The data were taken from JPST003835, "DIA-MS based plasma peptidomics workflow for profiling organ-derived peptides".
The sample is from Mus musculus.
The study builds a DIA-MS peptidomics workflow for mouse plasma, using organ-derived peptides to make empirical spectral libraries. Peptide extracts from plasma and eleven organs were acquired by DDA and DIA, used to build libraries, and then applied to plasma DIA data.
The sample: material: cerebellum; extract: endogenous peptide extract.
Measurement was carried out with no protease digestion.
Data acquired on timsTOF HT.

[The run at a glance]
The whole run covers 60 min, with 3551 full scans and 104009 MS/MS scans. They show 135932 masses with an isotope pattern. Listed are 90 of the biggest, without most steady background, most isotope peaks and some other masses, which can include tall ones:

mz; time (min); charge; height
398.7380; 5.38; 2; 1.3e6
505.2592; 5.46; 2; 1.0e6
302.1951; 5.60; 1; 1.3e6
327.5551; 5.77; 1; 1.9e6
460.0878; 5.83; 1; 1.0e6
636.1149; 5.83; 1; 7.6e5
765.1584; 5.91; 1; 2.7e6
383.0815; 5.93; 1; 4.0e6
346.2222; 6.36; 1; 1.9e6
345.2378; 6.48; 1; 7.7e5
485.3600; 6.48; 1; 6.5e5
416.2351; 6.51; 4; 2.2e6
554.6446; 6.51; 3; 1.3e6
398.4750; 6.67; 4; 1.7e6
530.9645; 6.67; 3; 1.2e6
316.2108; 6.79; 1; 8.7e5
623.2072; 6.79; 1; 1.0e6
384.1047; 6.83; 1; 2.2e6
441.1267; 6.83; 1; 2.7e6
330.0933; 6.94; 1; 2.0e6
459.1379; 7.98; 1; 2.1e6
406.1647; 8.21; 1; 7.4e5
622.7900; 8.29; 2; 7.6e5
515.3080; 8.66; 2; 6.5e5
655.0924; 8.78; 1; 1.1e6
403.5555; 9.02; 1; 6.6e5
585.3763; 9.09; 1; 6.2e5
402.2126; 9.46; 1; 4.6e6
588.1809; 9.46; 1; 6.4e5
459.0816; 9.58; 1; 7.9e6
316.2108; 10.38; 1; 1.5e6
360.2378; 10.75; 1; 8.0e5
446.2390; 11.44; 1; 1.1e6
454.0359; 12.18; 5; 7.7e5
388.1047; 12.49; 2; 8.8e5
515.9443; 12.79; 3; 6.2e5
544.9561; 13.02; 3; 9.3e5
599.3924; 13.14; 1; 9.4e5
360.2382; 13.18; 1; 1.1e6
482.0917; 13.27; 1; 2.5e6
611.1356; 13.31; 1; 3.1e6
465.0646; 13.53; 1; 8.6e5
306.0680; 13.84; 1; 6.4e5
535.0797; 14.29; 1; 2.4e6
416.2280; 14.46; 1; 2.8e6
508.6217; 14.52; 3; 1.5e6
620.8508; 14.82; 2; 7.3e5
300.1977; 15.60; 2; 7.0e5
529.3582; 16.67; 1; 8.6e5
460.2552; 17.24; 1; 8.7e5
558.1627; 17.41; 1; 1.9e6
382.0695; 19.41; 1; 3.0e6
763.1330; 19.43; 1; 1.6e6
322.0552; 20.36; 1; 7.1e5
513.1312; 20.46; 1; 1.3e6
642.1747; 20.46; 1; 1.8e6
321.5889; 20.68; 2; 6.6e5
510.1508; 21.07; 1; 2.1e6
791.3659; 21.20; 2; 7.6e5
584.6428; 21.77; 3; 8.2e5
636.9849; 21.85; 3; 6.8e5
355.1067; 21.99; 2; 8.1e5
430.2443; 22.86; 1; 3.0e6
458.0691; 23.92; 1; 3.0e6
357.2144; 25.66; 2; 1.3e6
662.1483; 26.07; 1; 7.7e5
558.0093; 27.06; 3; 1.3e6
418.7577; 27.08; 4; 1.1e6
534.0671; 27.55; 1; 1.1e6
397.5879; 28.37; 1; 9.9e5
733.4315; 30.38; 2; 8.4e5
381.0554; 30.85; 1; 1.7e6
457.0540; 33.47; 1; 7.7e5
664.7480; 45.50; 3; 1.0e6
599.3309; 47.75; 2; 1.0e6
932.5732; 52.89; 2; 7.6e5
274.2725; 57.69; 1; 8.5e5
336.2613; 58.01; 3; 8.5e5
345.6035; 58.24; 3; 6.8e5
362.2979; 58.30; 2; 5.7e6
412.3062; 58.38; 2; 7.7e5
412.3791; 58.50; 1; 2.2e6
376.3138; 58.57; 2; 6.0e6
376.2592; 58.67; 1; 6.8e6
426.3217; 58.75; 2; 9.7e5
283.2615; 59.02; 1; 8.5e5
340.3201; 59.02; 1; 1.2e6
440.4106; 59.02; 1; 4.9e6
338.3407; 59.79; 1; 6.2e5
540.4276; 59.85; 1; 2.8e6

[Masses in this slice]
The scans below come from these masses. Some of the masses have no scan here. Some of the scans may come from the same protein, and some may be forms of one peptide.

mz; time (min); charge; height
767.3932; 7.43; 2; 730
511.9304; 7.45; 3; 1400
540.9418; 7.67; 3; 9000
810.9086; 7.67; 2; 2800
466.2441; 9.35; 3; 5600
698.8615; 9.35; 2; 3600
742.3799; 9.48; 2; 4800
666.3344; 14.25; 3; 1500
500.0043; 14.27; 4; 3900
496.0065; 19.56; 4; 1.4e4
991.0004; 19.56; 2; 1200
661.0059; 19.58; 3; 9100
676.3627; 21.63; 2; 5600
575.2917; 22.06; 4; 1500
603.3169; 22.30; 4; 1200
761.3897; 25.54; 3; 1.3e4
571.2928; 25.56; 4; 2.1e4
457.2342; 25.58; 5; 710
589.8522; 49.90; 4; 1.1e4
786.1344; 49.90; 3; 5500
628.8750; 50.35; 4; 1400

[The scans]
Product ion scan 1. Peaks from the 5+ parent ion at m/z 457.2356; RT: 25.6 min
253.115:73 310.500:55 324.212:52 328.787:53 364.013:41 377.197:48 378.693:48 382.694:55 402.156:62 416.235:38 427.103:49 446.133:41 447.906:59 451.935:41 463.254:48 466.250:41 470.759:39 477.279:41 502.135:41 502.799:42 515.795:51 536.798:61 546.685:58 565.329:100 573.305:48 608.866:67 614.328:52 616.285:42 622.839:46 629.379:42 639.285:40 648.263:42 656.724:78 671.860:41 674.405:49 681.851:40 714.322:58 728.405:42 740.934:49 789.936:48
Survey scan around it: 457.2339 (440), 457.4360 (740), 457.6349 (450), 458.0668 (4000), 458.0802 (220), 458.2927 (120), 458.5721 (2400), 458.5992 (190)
Likeliest peptide: GLMHVHNKLVDPLYSMKEGN
Confidence in the match: uncertain, 60%
Close rivals: none
From: Glucosamine-6-phosphate deaminase 2 (Gnpda2, Q9CRC9), if the peptide is right
Peak identities: {"447.906": "b12^3", "565.329": "b10^2", "614.328": "b11-17^2", "622.839": "b11^2", "648.263": "y6-17"}

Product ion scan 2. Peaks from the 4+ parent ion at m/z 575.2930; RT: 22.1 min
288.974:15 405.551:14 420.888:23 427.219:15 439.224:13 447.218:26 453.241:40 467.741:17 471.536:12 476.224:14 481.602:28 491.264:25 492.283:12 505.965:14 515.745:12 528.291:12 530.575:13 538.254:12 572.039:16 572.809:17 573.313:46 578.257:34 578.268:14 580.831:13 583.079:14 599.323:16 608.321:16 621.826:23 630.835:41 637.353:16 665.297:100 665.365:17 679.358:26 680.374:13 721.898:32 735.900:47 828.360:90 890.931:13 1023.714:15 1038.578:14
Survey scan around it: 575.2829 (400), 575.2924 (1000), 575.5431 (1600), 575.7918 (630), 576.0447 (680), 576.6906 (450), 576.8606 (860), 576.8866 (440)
Likeliest peptide: GLM(ox)HVHNKLVDPLYSMKEGN
Confidence in the match: probable, 90%
Close rivals: none
From: Glucosamine-6-phosphate deaminase 2 (Gnpda2, Q9CRC9)
Peak identities: {"420.888": "b11^3", "447.218": "y4", "453.241": "b12^3", "573.313": "b10^2", "578.257": "y5", "621.826": "b11-18^2", "630.835": "b11^2", "665.297": "y6", "679.358": "b12^2", "735.900": "b13^2", "828.360": "y7"}

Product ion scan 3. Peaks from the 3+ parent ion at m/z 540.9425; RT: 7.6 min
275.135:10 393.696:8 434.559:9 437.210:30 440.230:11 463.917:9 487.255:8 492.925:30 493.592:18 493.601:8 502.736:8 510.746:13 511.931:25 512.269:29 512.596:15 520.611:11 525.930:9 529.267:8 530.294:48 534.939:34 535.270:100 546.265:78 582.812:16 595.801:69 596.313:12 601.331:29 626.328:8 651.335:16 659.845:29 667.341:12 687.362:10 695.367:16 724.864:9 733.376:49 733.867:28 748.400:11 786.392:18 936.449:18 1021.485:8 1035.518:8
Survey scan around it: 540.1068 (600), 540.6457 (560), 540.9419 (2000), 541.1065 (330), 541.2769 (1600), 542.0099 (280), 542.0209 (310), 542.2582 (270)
Likeliest peptide: SGSAKVAFSATRSTNH
Confidence in the match: secure, 99%
Close rivals: none
From: Cerebellin-2 (Cbln2, Q8BGU2)
Peak identities: {"393.696": "y7^2", "437.210": "y8^2", "463.917": "y13^3", "492.925": "y14^3", "510.746": "y9^2", "511.931": "y15^3", "512.269": "y15^3+i", "530.294": "b6", "534.939": "parent-18^3", "535.270": "parent-17^3", "546.265": "y10^2", "595.801": "y11^2", "601.331": "b7", "651.335": "y12-17^2", "659.845": "y12^2", "667.341": "b14-18^2", "695.367": "y13^2", "724.864": "b15-17^2", "733.376": "b15^2", "748.400": "b8", "786.392": "y7"}

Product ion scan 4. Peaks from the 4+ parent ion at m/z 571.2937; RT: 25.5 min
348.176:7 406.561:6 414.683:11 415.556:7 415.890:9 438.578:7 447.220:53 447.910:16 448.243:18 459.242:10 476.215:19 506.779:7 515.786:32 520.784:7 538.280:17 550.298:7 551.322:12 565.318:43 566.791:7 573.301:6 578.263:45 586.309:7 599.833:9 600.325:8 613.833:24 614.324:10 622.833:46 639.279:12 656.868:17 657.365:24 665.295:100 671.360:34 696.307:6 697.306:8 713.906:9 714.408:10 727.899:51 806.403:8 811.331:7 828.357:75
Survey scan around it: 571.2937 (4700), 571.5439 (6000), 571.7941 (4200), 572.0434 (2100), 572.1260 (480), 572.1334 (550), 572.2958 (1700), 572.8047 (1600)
Relative to scan 2, the neutral mass is about 16.00 Da lighter. Shared peaks include scan 2's y4, y5, y6 and y7. Moved by the same mass, divided by the ion's charge: scan 2's b10^2 to 565.318, b11^2 to 622.833, b11^3 to 415.556, b12^2 to 671.360, b12^3 to 447.910.
Likeliest peptide: GLMHVHNKLVDPLYSMKEGN
Confidence in the match: secure, 99%
Close rivals: none
From: Glucosamine-6-phosphate deaminase 2 (Gnpda2, Q9CRC9)
Peak identities: {"414.683": "y7^2", "415.556": "b11^3", "415.890": "b11^3+i", "447.220": "y4", "447.910": "b12^3", "448.243": "b12^3+i", "459.242": "b8^2", "476.215": "int SMKE", "506.779": "b9-18^2", "515.786": "b9^2", "538.280": "b5", "565.318": "b10^2", "566.791": "parent-18^4", "578.263": "y5", "613.833": "b11-18^2", "614.324": "b11-17^2", "622.833": "b11^2", "665.295": "y6", "671.360": "b12^2", "727.899": "b13^2", "811.331": "y7-17", "828.357": "y7"}

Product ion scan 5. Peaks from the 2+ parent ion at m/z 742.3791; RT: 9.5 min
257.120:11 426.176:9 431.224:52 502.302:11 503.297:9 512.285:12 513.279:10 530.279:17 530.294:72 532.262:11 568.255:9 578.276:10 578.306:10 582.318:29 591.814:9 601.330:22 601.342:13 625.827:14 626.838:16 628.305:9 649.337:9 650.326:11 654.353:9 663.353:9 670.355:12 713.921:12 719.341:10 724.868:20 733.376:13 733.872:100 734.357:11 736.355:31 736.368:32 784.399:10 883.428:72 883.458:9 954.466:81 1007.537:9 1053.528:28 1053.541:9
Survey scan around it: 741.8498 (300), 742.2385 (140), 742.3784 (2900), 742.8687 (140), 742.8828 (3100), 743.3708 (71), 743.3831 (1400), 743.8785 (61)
Relative to scan 3, this peptide measures about 137.06 Da lighter. Shared peaks include that scan's b6 and b7. Shifted by that mass, divided by the ion's charge: scan 3's y7 to 649.337 (y6 here), y13^2 to 626.838 (y12^2 here).
Likeliest peptide: SGSAKVAFSATRSTN
Confidence in the match: secure, 99%
Close rivals: none
From: Cerebellin-2 (Cbln2, Q8BGU2)
Peak identities: {"431.224": "b5", "502.302": "a6", "512.285": "b6-18", "530.294": "b6", "582.318": "b12^2", "601.330": "b7", "625.827": "b13^2", "626.838": "y12^2", "649.337": "y6", "670.355": "y13^2", "719.341": "y7-17", "733.376": "parent-18^2", "733.872": "parent-17^2", "736.355": "y7", "883.428": "y8", "954.466": "y9", "1053.528": "y10"}

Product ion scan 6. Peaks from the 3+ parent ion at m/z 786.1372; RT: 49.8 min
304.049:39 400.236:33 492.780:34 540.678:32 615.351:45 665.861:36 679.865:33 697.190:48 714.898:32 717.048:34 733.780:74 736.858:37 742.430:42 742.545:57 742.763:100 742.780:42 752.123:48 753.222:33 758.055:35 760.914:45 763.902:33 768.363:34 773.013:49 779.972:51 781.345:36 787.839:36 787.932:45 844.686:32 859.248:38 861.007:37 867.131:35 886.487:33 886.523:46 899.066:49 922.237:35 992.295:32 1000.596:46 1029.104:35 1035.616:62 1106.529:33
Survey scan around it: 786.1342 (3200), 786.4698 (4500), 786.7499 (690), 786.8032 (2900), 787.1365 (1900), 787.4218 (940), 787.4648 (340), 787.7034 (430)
Likeliest peptide: SAKAKELASPVFEEVKKLVGIL
Confidence in the match: uncertain, 60%
Close rivals: none
From: Tryptophan--tRNA ligase, mitochondrial (Wars2, Q9CYK1), if the peptide is right
Peak identities: {"400.236": "b8^2", "615.351": "b6", "679.865": "b13^2", "886.487": "b9", "1035.616": "y19^2"}

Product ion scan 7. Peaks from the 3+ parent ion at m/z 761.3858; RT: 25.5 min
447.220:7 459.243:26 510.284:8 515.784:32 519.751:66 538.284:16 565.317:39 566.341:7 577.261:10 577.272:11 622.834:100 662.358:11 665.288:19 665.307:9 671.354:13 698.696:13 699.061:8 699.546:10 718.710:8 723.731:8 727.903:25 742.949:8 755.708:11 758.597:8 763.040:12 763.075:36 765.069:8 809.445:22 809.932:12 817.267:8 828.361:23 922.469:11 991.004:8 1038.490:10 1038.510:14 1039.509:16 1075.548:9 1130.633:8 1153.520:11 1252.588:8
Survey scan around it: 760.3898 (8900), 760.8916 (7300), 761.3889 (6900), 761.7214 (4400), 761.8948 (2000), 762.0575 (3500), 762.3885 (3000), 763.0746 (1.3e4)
The same neutral mass as scan 4, at another charge and at about the same time. The peaks in common include scan 4's b9^2, b10^2, b11^2, b12^2, b13^2, y4, y6 and y7.
Likeliest peptide: GLMHVHNKLVDPLYSMKEGN
Confidence in the match: secure, 99%
Close rivals: none
From: Glucosamine-6-phosphate deaminase 2 (Gnpda2, Q9CRC9)
Peak identities: {"447.220": "y4", "459.243": "b8^2", "510.284": "a5", "515.784": "b9^2", "519.751": "y9^2", "538.284": "b5", "565.317": "b10^2", "577.261": "y10^2", "622.834": "b11^2", "662.358": "b12-18^2", "665.288": "y6", "671.354": "b12^2", "727.903": "b13^2", "755.708": "parent-17^3", "809.445": "b14^2", "828.361": "y7", "922.469": "y16^2", "991.004": "y17^2", "1038.490": "y9", "1038.510": "b18-17^2", "1075.548": "b19^2", "1153.520": "y10", "1252.588": "y11"}

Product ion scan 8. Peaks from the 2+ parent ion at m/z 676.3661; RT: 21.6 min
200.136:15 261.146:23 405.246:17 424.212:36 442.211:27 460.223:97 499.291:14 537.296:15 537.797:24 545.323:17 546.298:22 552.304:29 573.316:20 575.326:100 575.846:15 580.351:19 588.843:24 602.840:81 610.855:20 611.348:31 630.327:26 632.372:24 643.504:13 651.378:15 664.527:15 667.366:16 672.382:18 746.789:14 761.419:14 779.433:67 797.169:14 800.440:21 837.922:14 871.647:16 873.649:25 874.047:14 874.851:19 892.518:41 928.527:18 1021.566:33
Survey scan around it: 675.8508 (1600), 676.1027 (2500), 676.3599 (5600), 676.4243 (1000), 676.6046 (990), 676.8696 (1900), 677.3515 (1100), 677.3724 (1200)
Likeliest peptide: MAKEIGAVKYLE
Confidence in the match: secure, 99%
Close rivals: none
From: Ras-related C3 botulinum toxin substrate 1 (Rac1, P63001)
Peak identities: {"261.146": "y2", "424.212": "y3", "442.211": "b4-18", "460.223": "b4", "537.296": "b10-18^2", "537.797": "b10-17^2", "546.298": "b10^2", "552.304": "y4", "573.316": "b5", "575.326": "y10^2", "602.840": "b11^2", "610.855": "y11^2", "630.327": "b6", "651.378": "y5", "667.366": "parent-18^2", "761.419": "y7-18", "779.433": "y7", "800.440": "b8", "892.518": "y8", "928.527": "b9", "1021.566": "y9"}

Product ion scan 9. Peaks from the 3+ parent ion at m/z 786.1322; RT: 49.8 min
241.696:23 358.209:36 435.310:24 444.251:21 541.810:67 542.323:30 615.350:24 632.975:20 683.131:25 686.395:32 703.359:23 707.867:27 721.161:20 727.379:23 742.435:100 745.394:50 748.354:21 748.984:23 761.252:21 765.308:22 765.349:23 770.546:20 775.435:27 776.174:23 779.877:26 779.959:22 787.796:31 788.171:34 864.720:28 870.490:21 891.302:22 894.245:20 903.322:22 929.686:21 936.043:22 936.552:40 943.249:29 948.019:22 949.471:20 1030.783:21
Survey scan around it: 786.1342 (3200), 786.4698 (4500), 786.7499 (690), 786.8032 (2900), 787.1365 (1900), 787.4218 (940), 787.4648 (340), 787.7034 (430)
Likeliest peptide: SAKAKELASPVFEEVKKLVGIL
Confidence in the match: probable, 90%
Close rivals: none
From: Tryptophan--tRNA ligase, mitochondrial (Wars2, Q9CYK1)
Peak identities: {"358.209": "b4", "435.310": "y8^2", "541.810": "b11^2", "615.350": "b6", "770.546": "y7", "936.043": "y17^2", "936.552": "y17^2+i"}

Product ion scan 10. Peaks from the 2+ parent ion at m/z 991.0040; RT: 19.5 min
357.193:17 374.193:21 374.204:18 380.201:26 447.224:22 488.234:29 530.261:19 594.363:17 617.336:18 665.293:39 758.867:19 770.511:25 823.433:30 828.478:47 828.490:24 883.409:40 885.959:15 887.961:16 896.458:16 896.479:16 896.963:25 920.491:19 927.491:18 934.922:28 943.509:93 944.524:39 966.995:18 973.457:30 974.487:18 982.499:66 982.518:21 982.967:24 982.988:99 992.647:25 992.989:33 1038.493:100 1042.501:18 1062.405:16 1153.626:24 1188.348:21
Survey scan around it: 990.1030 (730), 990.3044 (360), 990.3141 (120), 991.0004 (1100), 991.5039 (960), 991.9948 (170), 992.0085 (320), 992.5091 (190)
Against scan 7, the neutral mass is about 301.14 Da lighter. Shared peaks include that scan's y4, y6 and y9.
Likeliest peptide: HVHNKLVDPLYSMKEGN
Confidence in the match: secure, 99%
Close rivals: none
From: Glucosamine-6-phosphate deaminase 2 (Gnpda2, Q9CRC9)
Peak identities: {"374.193": "b3", "374.204": "int PLY", "380.201": "int HNK", "447.224": "y4", "488.234": "b4", "665.293": "y6", "823.433": "b14-17^2", "828.478": "b7", "887.961": "b15-17^2", "896.458": "b15^2", "896.963": "b15^2+i", "943.509": "b8", "982.499": "parent-17^2", "1038.493": "y9", "1153.626": "b10"}

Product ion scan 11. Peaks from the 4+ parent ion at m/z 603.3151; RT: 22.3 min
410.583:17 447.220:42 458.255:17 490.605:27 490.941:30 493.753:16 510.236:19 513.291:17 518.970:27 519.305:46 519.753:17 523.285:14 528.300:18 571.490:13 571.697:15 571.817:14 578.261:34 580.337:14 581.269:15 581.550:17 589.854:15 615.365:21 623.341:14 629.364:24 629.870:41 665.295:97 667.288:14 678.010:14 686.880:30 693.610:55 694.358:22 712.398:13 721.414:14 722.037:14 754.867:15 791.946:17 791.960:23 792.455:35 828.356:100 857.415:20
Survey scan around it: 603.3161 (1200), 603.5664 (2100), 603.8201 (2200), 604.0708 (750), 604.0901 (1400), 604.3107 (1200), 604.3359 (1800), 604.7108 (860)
Relative to scan 4, the neutral mass is about 128.09 Da heavier. Shared peaks include scan 4's y4, y5, y6 and y7. Shifted by that mass, divided by the ion's charge: scan 4's b8^2 to 523.285 (b9^2 here), b10^2 to 629.364 (b11^2 here), b11^2 to 686.880 (b12^2 here), b11^3 to 458.255 (b12^3 here), b12^3 to 490.605 (b13^3 here).
Likeliest peptide: KGLMHVHNKLVDPLYSMKEGN
Confidence in the match: probable, 90%
Close rivals: none
From: Glucosamine-6-phosphate deaminase 2 (Gnpda2, Q9CRC9)
Peak identities: {"447.220": "y4", "458.255": "b12^3", "490.605": "b13^3", "490.941": "b13^3+i", "510.236": "int YSMK", "519.753": "y9^2", "523.285": "b9^2", "528.300": "b14^3", "578.261": "y5", "629.364": "b11^2", "665.295": "y6", "686.880": "b12^2", "791.946": "b14^2", "828.356": "y7"}

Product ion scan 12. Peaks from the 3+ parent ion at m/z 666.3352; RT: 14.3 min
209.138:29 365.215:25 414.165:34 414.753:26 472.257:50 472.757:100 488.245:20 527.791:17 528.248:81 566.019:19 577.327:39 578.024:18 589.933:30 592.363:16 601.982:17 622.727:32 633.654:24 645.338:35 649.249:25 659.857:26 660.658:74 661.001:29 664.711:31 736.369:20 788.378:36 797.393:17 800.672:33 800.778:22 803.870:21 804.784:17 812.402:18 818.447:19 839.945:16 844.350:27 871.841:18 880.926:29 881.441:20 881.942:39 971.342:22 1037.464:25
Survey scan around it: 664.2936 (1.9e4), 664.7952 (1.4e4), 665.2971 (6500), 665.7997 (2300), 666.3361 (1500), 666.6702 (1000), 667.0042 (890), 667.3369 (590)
Likeliest peptide: HVHNKLVDPLYSM(ox)KEGN
Confidence in the match: secure, 99%
Close rivals: none
From: Glucosamine-6-phosphate deaminase 2 (Gnpda2, Q9CRC9)
Peak identities: {"209.138": "a2", "365.215": "b6^2", "414.165": "y7-17^2", "414.753": "b7^2", "472.257": "b8^2", "488.245": "b4", "577.327": "b10^2", "660.658": "parent-17^3", "736.369": "int PLYSM(ox)K", "812.402": "y14^2", "839.945": "b14^2", "844.350": "y7", "880.926": "y15^2", "1037.464": "y9-17"}

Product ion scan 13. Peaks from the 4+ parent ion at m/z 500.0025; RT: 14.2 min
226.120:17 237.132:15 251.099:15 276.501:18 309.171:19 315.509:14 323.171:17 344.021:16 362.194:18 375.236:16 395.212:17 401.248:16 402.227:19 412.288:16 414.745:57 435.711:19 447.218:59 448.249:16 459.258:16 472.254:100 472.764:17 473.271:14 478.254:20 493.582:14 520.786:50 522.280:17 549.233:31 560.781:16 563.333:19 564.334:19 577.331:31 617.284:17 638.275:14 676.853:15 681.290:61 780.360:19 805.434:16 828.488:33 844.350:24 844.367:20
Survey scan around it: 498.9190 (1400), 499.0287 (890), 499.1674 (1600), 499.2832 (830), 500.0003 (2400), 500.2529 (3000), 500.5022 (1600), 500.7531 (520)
Same neutral mass as scan 12, in a different charge state and at about the same time. Recurring here: that scan's b7^2, b8^2, b10^2 and y7.
Likeliest peptide: HVHNKLVDPLYSM(ox)KEGN
Confidence in the match: probable, 90%
Close rivals: none
From: Glucosamine-6-phosphate deaminase 2 (Gnpda2, Q9CRC9)
Peak identities: {"237.132": "b2", "414.745": "b7^2", "447.218": "y4", "472.254": "b8^2", "520.786": "b9^2", "577.331": "b10^2", "617.284": "y6-64", "681.290": "y6", "828.488": "b7", "844.350": "y7"}

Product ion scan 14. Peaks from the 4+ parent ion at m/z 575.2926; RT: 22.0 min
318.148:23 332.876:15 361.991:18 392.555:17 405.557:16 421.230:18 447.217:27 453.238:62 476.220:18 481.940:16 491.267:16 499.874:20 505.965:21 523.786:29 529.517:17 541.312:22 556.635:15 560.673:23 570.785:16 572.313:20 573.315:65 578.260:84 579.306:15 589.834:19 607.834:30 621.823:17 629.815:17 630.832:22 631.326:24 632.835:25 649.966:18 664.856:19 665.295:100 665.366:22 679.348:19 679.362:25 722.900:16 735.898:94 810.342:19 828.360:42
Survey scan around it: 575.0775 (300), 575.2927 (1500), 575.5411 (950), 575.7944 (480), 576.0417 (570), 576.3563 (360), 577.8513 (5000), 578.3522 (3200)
Same precursor as scan 2 and at about the same time. Shared peaks include scan 2's b11^2, b12^2, b12^3, b13^2, y4, y5, y6 and y7.
Likeliest peptide: GLM(ox)HVHNKLVDPLYSMKEGN
Confidence in the match: probable, 90%
Close rivals: none
From: Glucosamine-6-phosphate deaminase 2 (Gnpda2, Q9CRC9)
Peak identities: {"318.148": "b3", "447.217": "y4", "453.238": "b12^3", "476.220": "int SMKE", "523.786": "b9^2", "570.785": "parent-18^4", "573.315": "b10^2", "578.260": "y5", "621.823": "b11-18^2", "630.832": "b11^2", "665.295": "y6", "679.362": "b12^2", "735.898": "b13^2", "810.342": "y7-18", "828.360": "y7"}

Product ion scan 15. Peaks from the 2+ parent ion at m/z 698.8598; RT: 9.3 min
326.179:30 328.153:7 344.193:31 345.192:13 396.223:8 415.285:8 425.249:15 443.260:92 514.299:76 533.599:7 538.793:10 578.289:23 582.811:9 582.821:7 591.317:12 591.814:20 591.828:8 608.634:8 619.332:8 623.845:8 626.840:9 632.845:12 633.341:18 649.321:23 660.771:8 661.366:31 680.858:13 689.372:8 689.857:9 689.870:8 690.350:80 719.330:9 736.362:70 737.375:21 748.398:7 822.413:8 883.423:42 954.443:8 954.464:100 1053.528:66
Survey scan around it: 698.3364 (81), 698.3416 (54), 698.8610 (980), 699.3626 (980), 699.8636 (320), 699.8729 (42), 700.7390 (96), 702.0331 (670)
Compared with scan 5, the neutral mass is about 87.04 Da lighter. The peaks in common include that scan's y6, y7, y8, y9, y10 and y12^2. Shifted by that mass, divided by the ion's charge: that scan's b5 to 344.193 (b4 here), b6 to 443.260 (b5 here), b7 to 514.299 (b6 here), b12^2 to 538.793 (b11^2 here).
Likeliest peptide: GSAKVAFSATRSTN
Confidence in the match: secure, 99%
Close rivals: none
From: Cerebellin-2 (Cbln2, Q8BGU2)
Peak identities: {"326.179": "b4-18", "344.193": "b4", "425.249": "b5-18", "443.260": "b5", "514.299": "b6", "538.793": "b11^2", "578.289": "y5", "582.811": "y11-17^2", "591.317": "y11^2", "626.840": "y12^2", "632.845": "b13^2", "633.341": "b13^2+i", "649.321": "y6", "661.366": "b7", "689.857": "parent-18^2", "690.350": "parent-17^2", "719.330": "y7-17", "736.362": "y7", "748.398": "b8", "883.423": "y8", "954.464": "y9", "1053.528": "y10"}

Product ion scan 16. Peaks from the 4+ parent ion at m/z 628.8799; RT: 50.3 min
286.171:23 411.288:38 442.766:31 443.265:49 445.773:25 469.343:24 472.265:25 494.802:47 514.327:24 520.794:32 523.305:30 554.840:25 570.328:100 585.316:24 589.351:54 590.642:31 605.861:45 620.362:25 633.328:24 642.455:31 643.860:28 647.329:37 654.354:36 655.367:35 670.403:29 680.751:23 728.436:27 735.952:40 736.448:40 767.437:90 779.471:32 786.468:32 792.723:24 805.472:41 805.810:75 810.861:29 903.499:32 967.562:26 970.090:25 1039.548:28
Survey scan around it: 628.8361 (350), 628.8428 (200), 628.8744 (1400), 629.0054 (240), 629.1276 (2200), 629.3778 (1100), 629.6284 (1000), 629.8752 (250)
Likeliest peptide: VGSAKAKELASPVFEEVKKLVGIL
Confidence in the match: probable, 90%
Close rivals: none
From: Tryptophan--tRNA ligase, mitochondrial (Wars2, Q9CYK1)
Peak identities: {"442.766": "b9^2", "443.265": "b5", "570.328": "b12^2", "642.455": "y6", "735.952": "y13^2", "736.448": "y13^2+i", "779.471": "y14^2"}

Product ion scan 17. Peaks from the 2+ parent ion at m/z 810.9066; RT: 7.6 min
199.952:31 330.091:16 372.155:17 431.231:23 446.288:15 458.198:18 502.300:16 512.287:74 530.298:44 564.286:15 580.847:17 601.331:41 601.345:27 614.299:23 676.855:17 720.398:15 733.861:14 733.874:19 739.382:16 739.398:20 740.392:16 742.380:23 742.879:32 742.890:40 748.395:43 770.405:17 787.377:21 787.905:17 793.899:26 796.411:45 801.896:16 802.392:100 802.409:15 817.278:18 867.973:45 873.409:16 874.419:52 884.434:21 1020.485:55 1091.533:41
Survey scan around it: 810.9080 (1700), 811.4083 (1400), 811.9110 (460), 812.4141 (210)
Same neutral mass as scan 3, in a different charge state and at about the same time. Recurring here: scan 3's b6, b7 and b8.
Likeliest peptide: SGSAKVAFSATRSTNH
Confidence in the match: probable, 90%
Close rivals: none
From: Cerebellin-2 (Cbln2, Q8BGU2)
Peak identities: {"431.231": "b5", "458.198": "y4", "502.300": "a6", "512.287": "b6-18", "530.298": "b6", "601.331": "b7", "614.299": "y5", "748.395": "b8", "801.896": "parent-18^2", "802.392": "parent-17^2", "873.409": "y8", "1020.485": "y9", "1091.533": "y10"}

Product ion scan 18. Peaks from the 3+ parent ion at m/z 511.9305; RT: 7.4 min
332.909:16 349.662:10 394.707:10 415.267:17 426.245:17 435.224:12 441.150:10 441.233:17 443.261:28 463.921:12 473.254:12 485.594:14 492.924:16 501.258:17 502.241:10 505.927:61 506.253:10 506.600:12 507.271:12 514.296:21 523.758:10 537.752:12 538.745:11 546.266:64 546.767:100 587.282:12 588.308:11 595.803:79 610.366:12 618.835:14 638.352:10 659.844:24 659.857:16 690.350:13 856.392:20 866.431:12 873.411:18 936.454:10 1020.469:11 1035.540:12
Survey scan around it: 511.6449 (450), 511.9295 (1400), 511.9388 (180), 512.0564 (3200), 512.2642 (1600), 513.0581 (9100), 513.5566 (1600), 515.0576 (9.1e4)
Relative to scan 17, this peptide measures about 87.03 Da lighter. The peaks in common include scan 17's y8 and y9. Moved by the same mass: that scan's b6 to 443.261 (b5 here), b7 to 514.296 (b6 here).
Likeliest peptide: GSAKVAFSATRSTNH
Confidence in the match: probable, 90%
Close rivals: none
From: Cerebellin-2 (Cbln2, Q8BGU2)
Peak identities: {"349.662": "y6-17^2", "415.267": "a5", "443.261": "b5", "492.924": "y14^3", "502.241": "y9-17^2", "505.927": "parent-18^3", "506.253": "parent-17^3", "514.296": "b6", "537.752": "y10-17^2", "546.266": "y10^2", "587.282": "y11-17^2", "595.803": "y11^2", "659.844": "y12^2", "856.392": "y8-17", "873.411": "y8", "1020.469": "y9"}

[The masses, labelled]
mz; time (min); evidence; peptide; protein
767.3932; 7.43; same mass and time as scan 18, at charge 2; GSAKVAFSATRSTNH; Cbln2
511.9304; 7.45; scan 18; GSAKVAFSATRSTNH; Cbln2
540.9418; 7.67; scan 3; SGSAKVAFSATRSTNH; Cbln2
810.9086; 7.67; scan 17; SGSAKVAFSATRSTNH; Cbln2
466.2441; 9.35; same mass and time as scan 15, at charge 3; GSAKVAFSATRSTN; Cbln2
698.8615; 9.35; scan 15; GSAKVAFSATRSTN; Cbln2
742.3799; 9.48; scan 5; SGSAKVAFSATRSTN; Cbln2
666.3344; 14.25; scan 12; HVHNKLVDPLYSM(ox)KEGN; Gnpda2
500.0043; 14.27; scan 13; HVHNKLVDPLYSM(ox)KEGN; Gnpda2
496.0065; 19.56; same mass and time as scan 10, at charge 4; HVHNKLVDPLYSMKEGN; Gnpda2
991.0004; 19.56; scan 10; HVHNKLVDPLYSMKEGN; Gnpda2
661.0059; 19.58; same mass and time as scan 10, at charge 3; HVHNKLVDPLYSMKEGN; Gnpda2
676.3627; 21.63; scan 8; MAKEIGAVKYLE; Rac1
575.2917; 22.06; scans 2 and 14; GLM(ox)HVHNKLVDPLYSMKEGN; Gnpda2
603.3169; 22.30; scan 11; KGLMHVHNKLVDPLYSMKEGN; Gnpda2
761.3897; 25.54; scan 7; GLMHVHNKLVDPLYSMKEGN; Gnpda2
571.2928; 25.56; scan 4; GLMHVHNKLVDPLYSMKEGN; Gnpda2
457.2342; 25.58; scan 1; GLMHVHNKLVDPLYSMKEGN (uncertain); Gnpda2, if the peptide is right
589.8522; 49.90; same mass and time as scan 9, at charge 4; SAKAKELASPVFEEVKKLVGIL; Wars2
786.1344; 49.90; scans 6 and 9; SAKAKELASPVFEEVKKLVGIL; Wars2
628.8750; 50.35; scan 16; VGSAKAKELASPVFEEVKKLVGIL; Wars2

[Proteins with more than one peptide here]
- Scans 2, 4, 7, 10, 11, 12, 13 and 14: 3 peptides of Glucosamine-6-phosphate deaminase 2 (Gnpda2, Q9CRC9). These scans cover residues 256-276 of its 276 residues. Scan 1 may belong here too.
- Scans 3, 5, 15, 17 and 18: 4 peptides of Cerebellin-2 (Cbln2, Q8BGU2). These scans cover residues 88-103 of its 224 residues.
- Scans 9 and 16: 2 peptides of Tryptophan--tRNA ligase, mitochondrial (Wars2, Q9CYK1). These scans cover residues 337-360 of its 360 residues. Scan 6 may belong here too.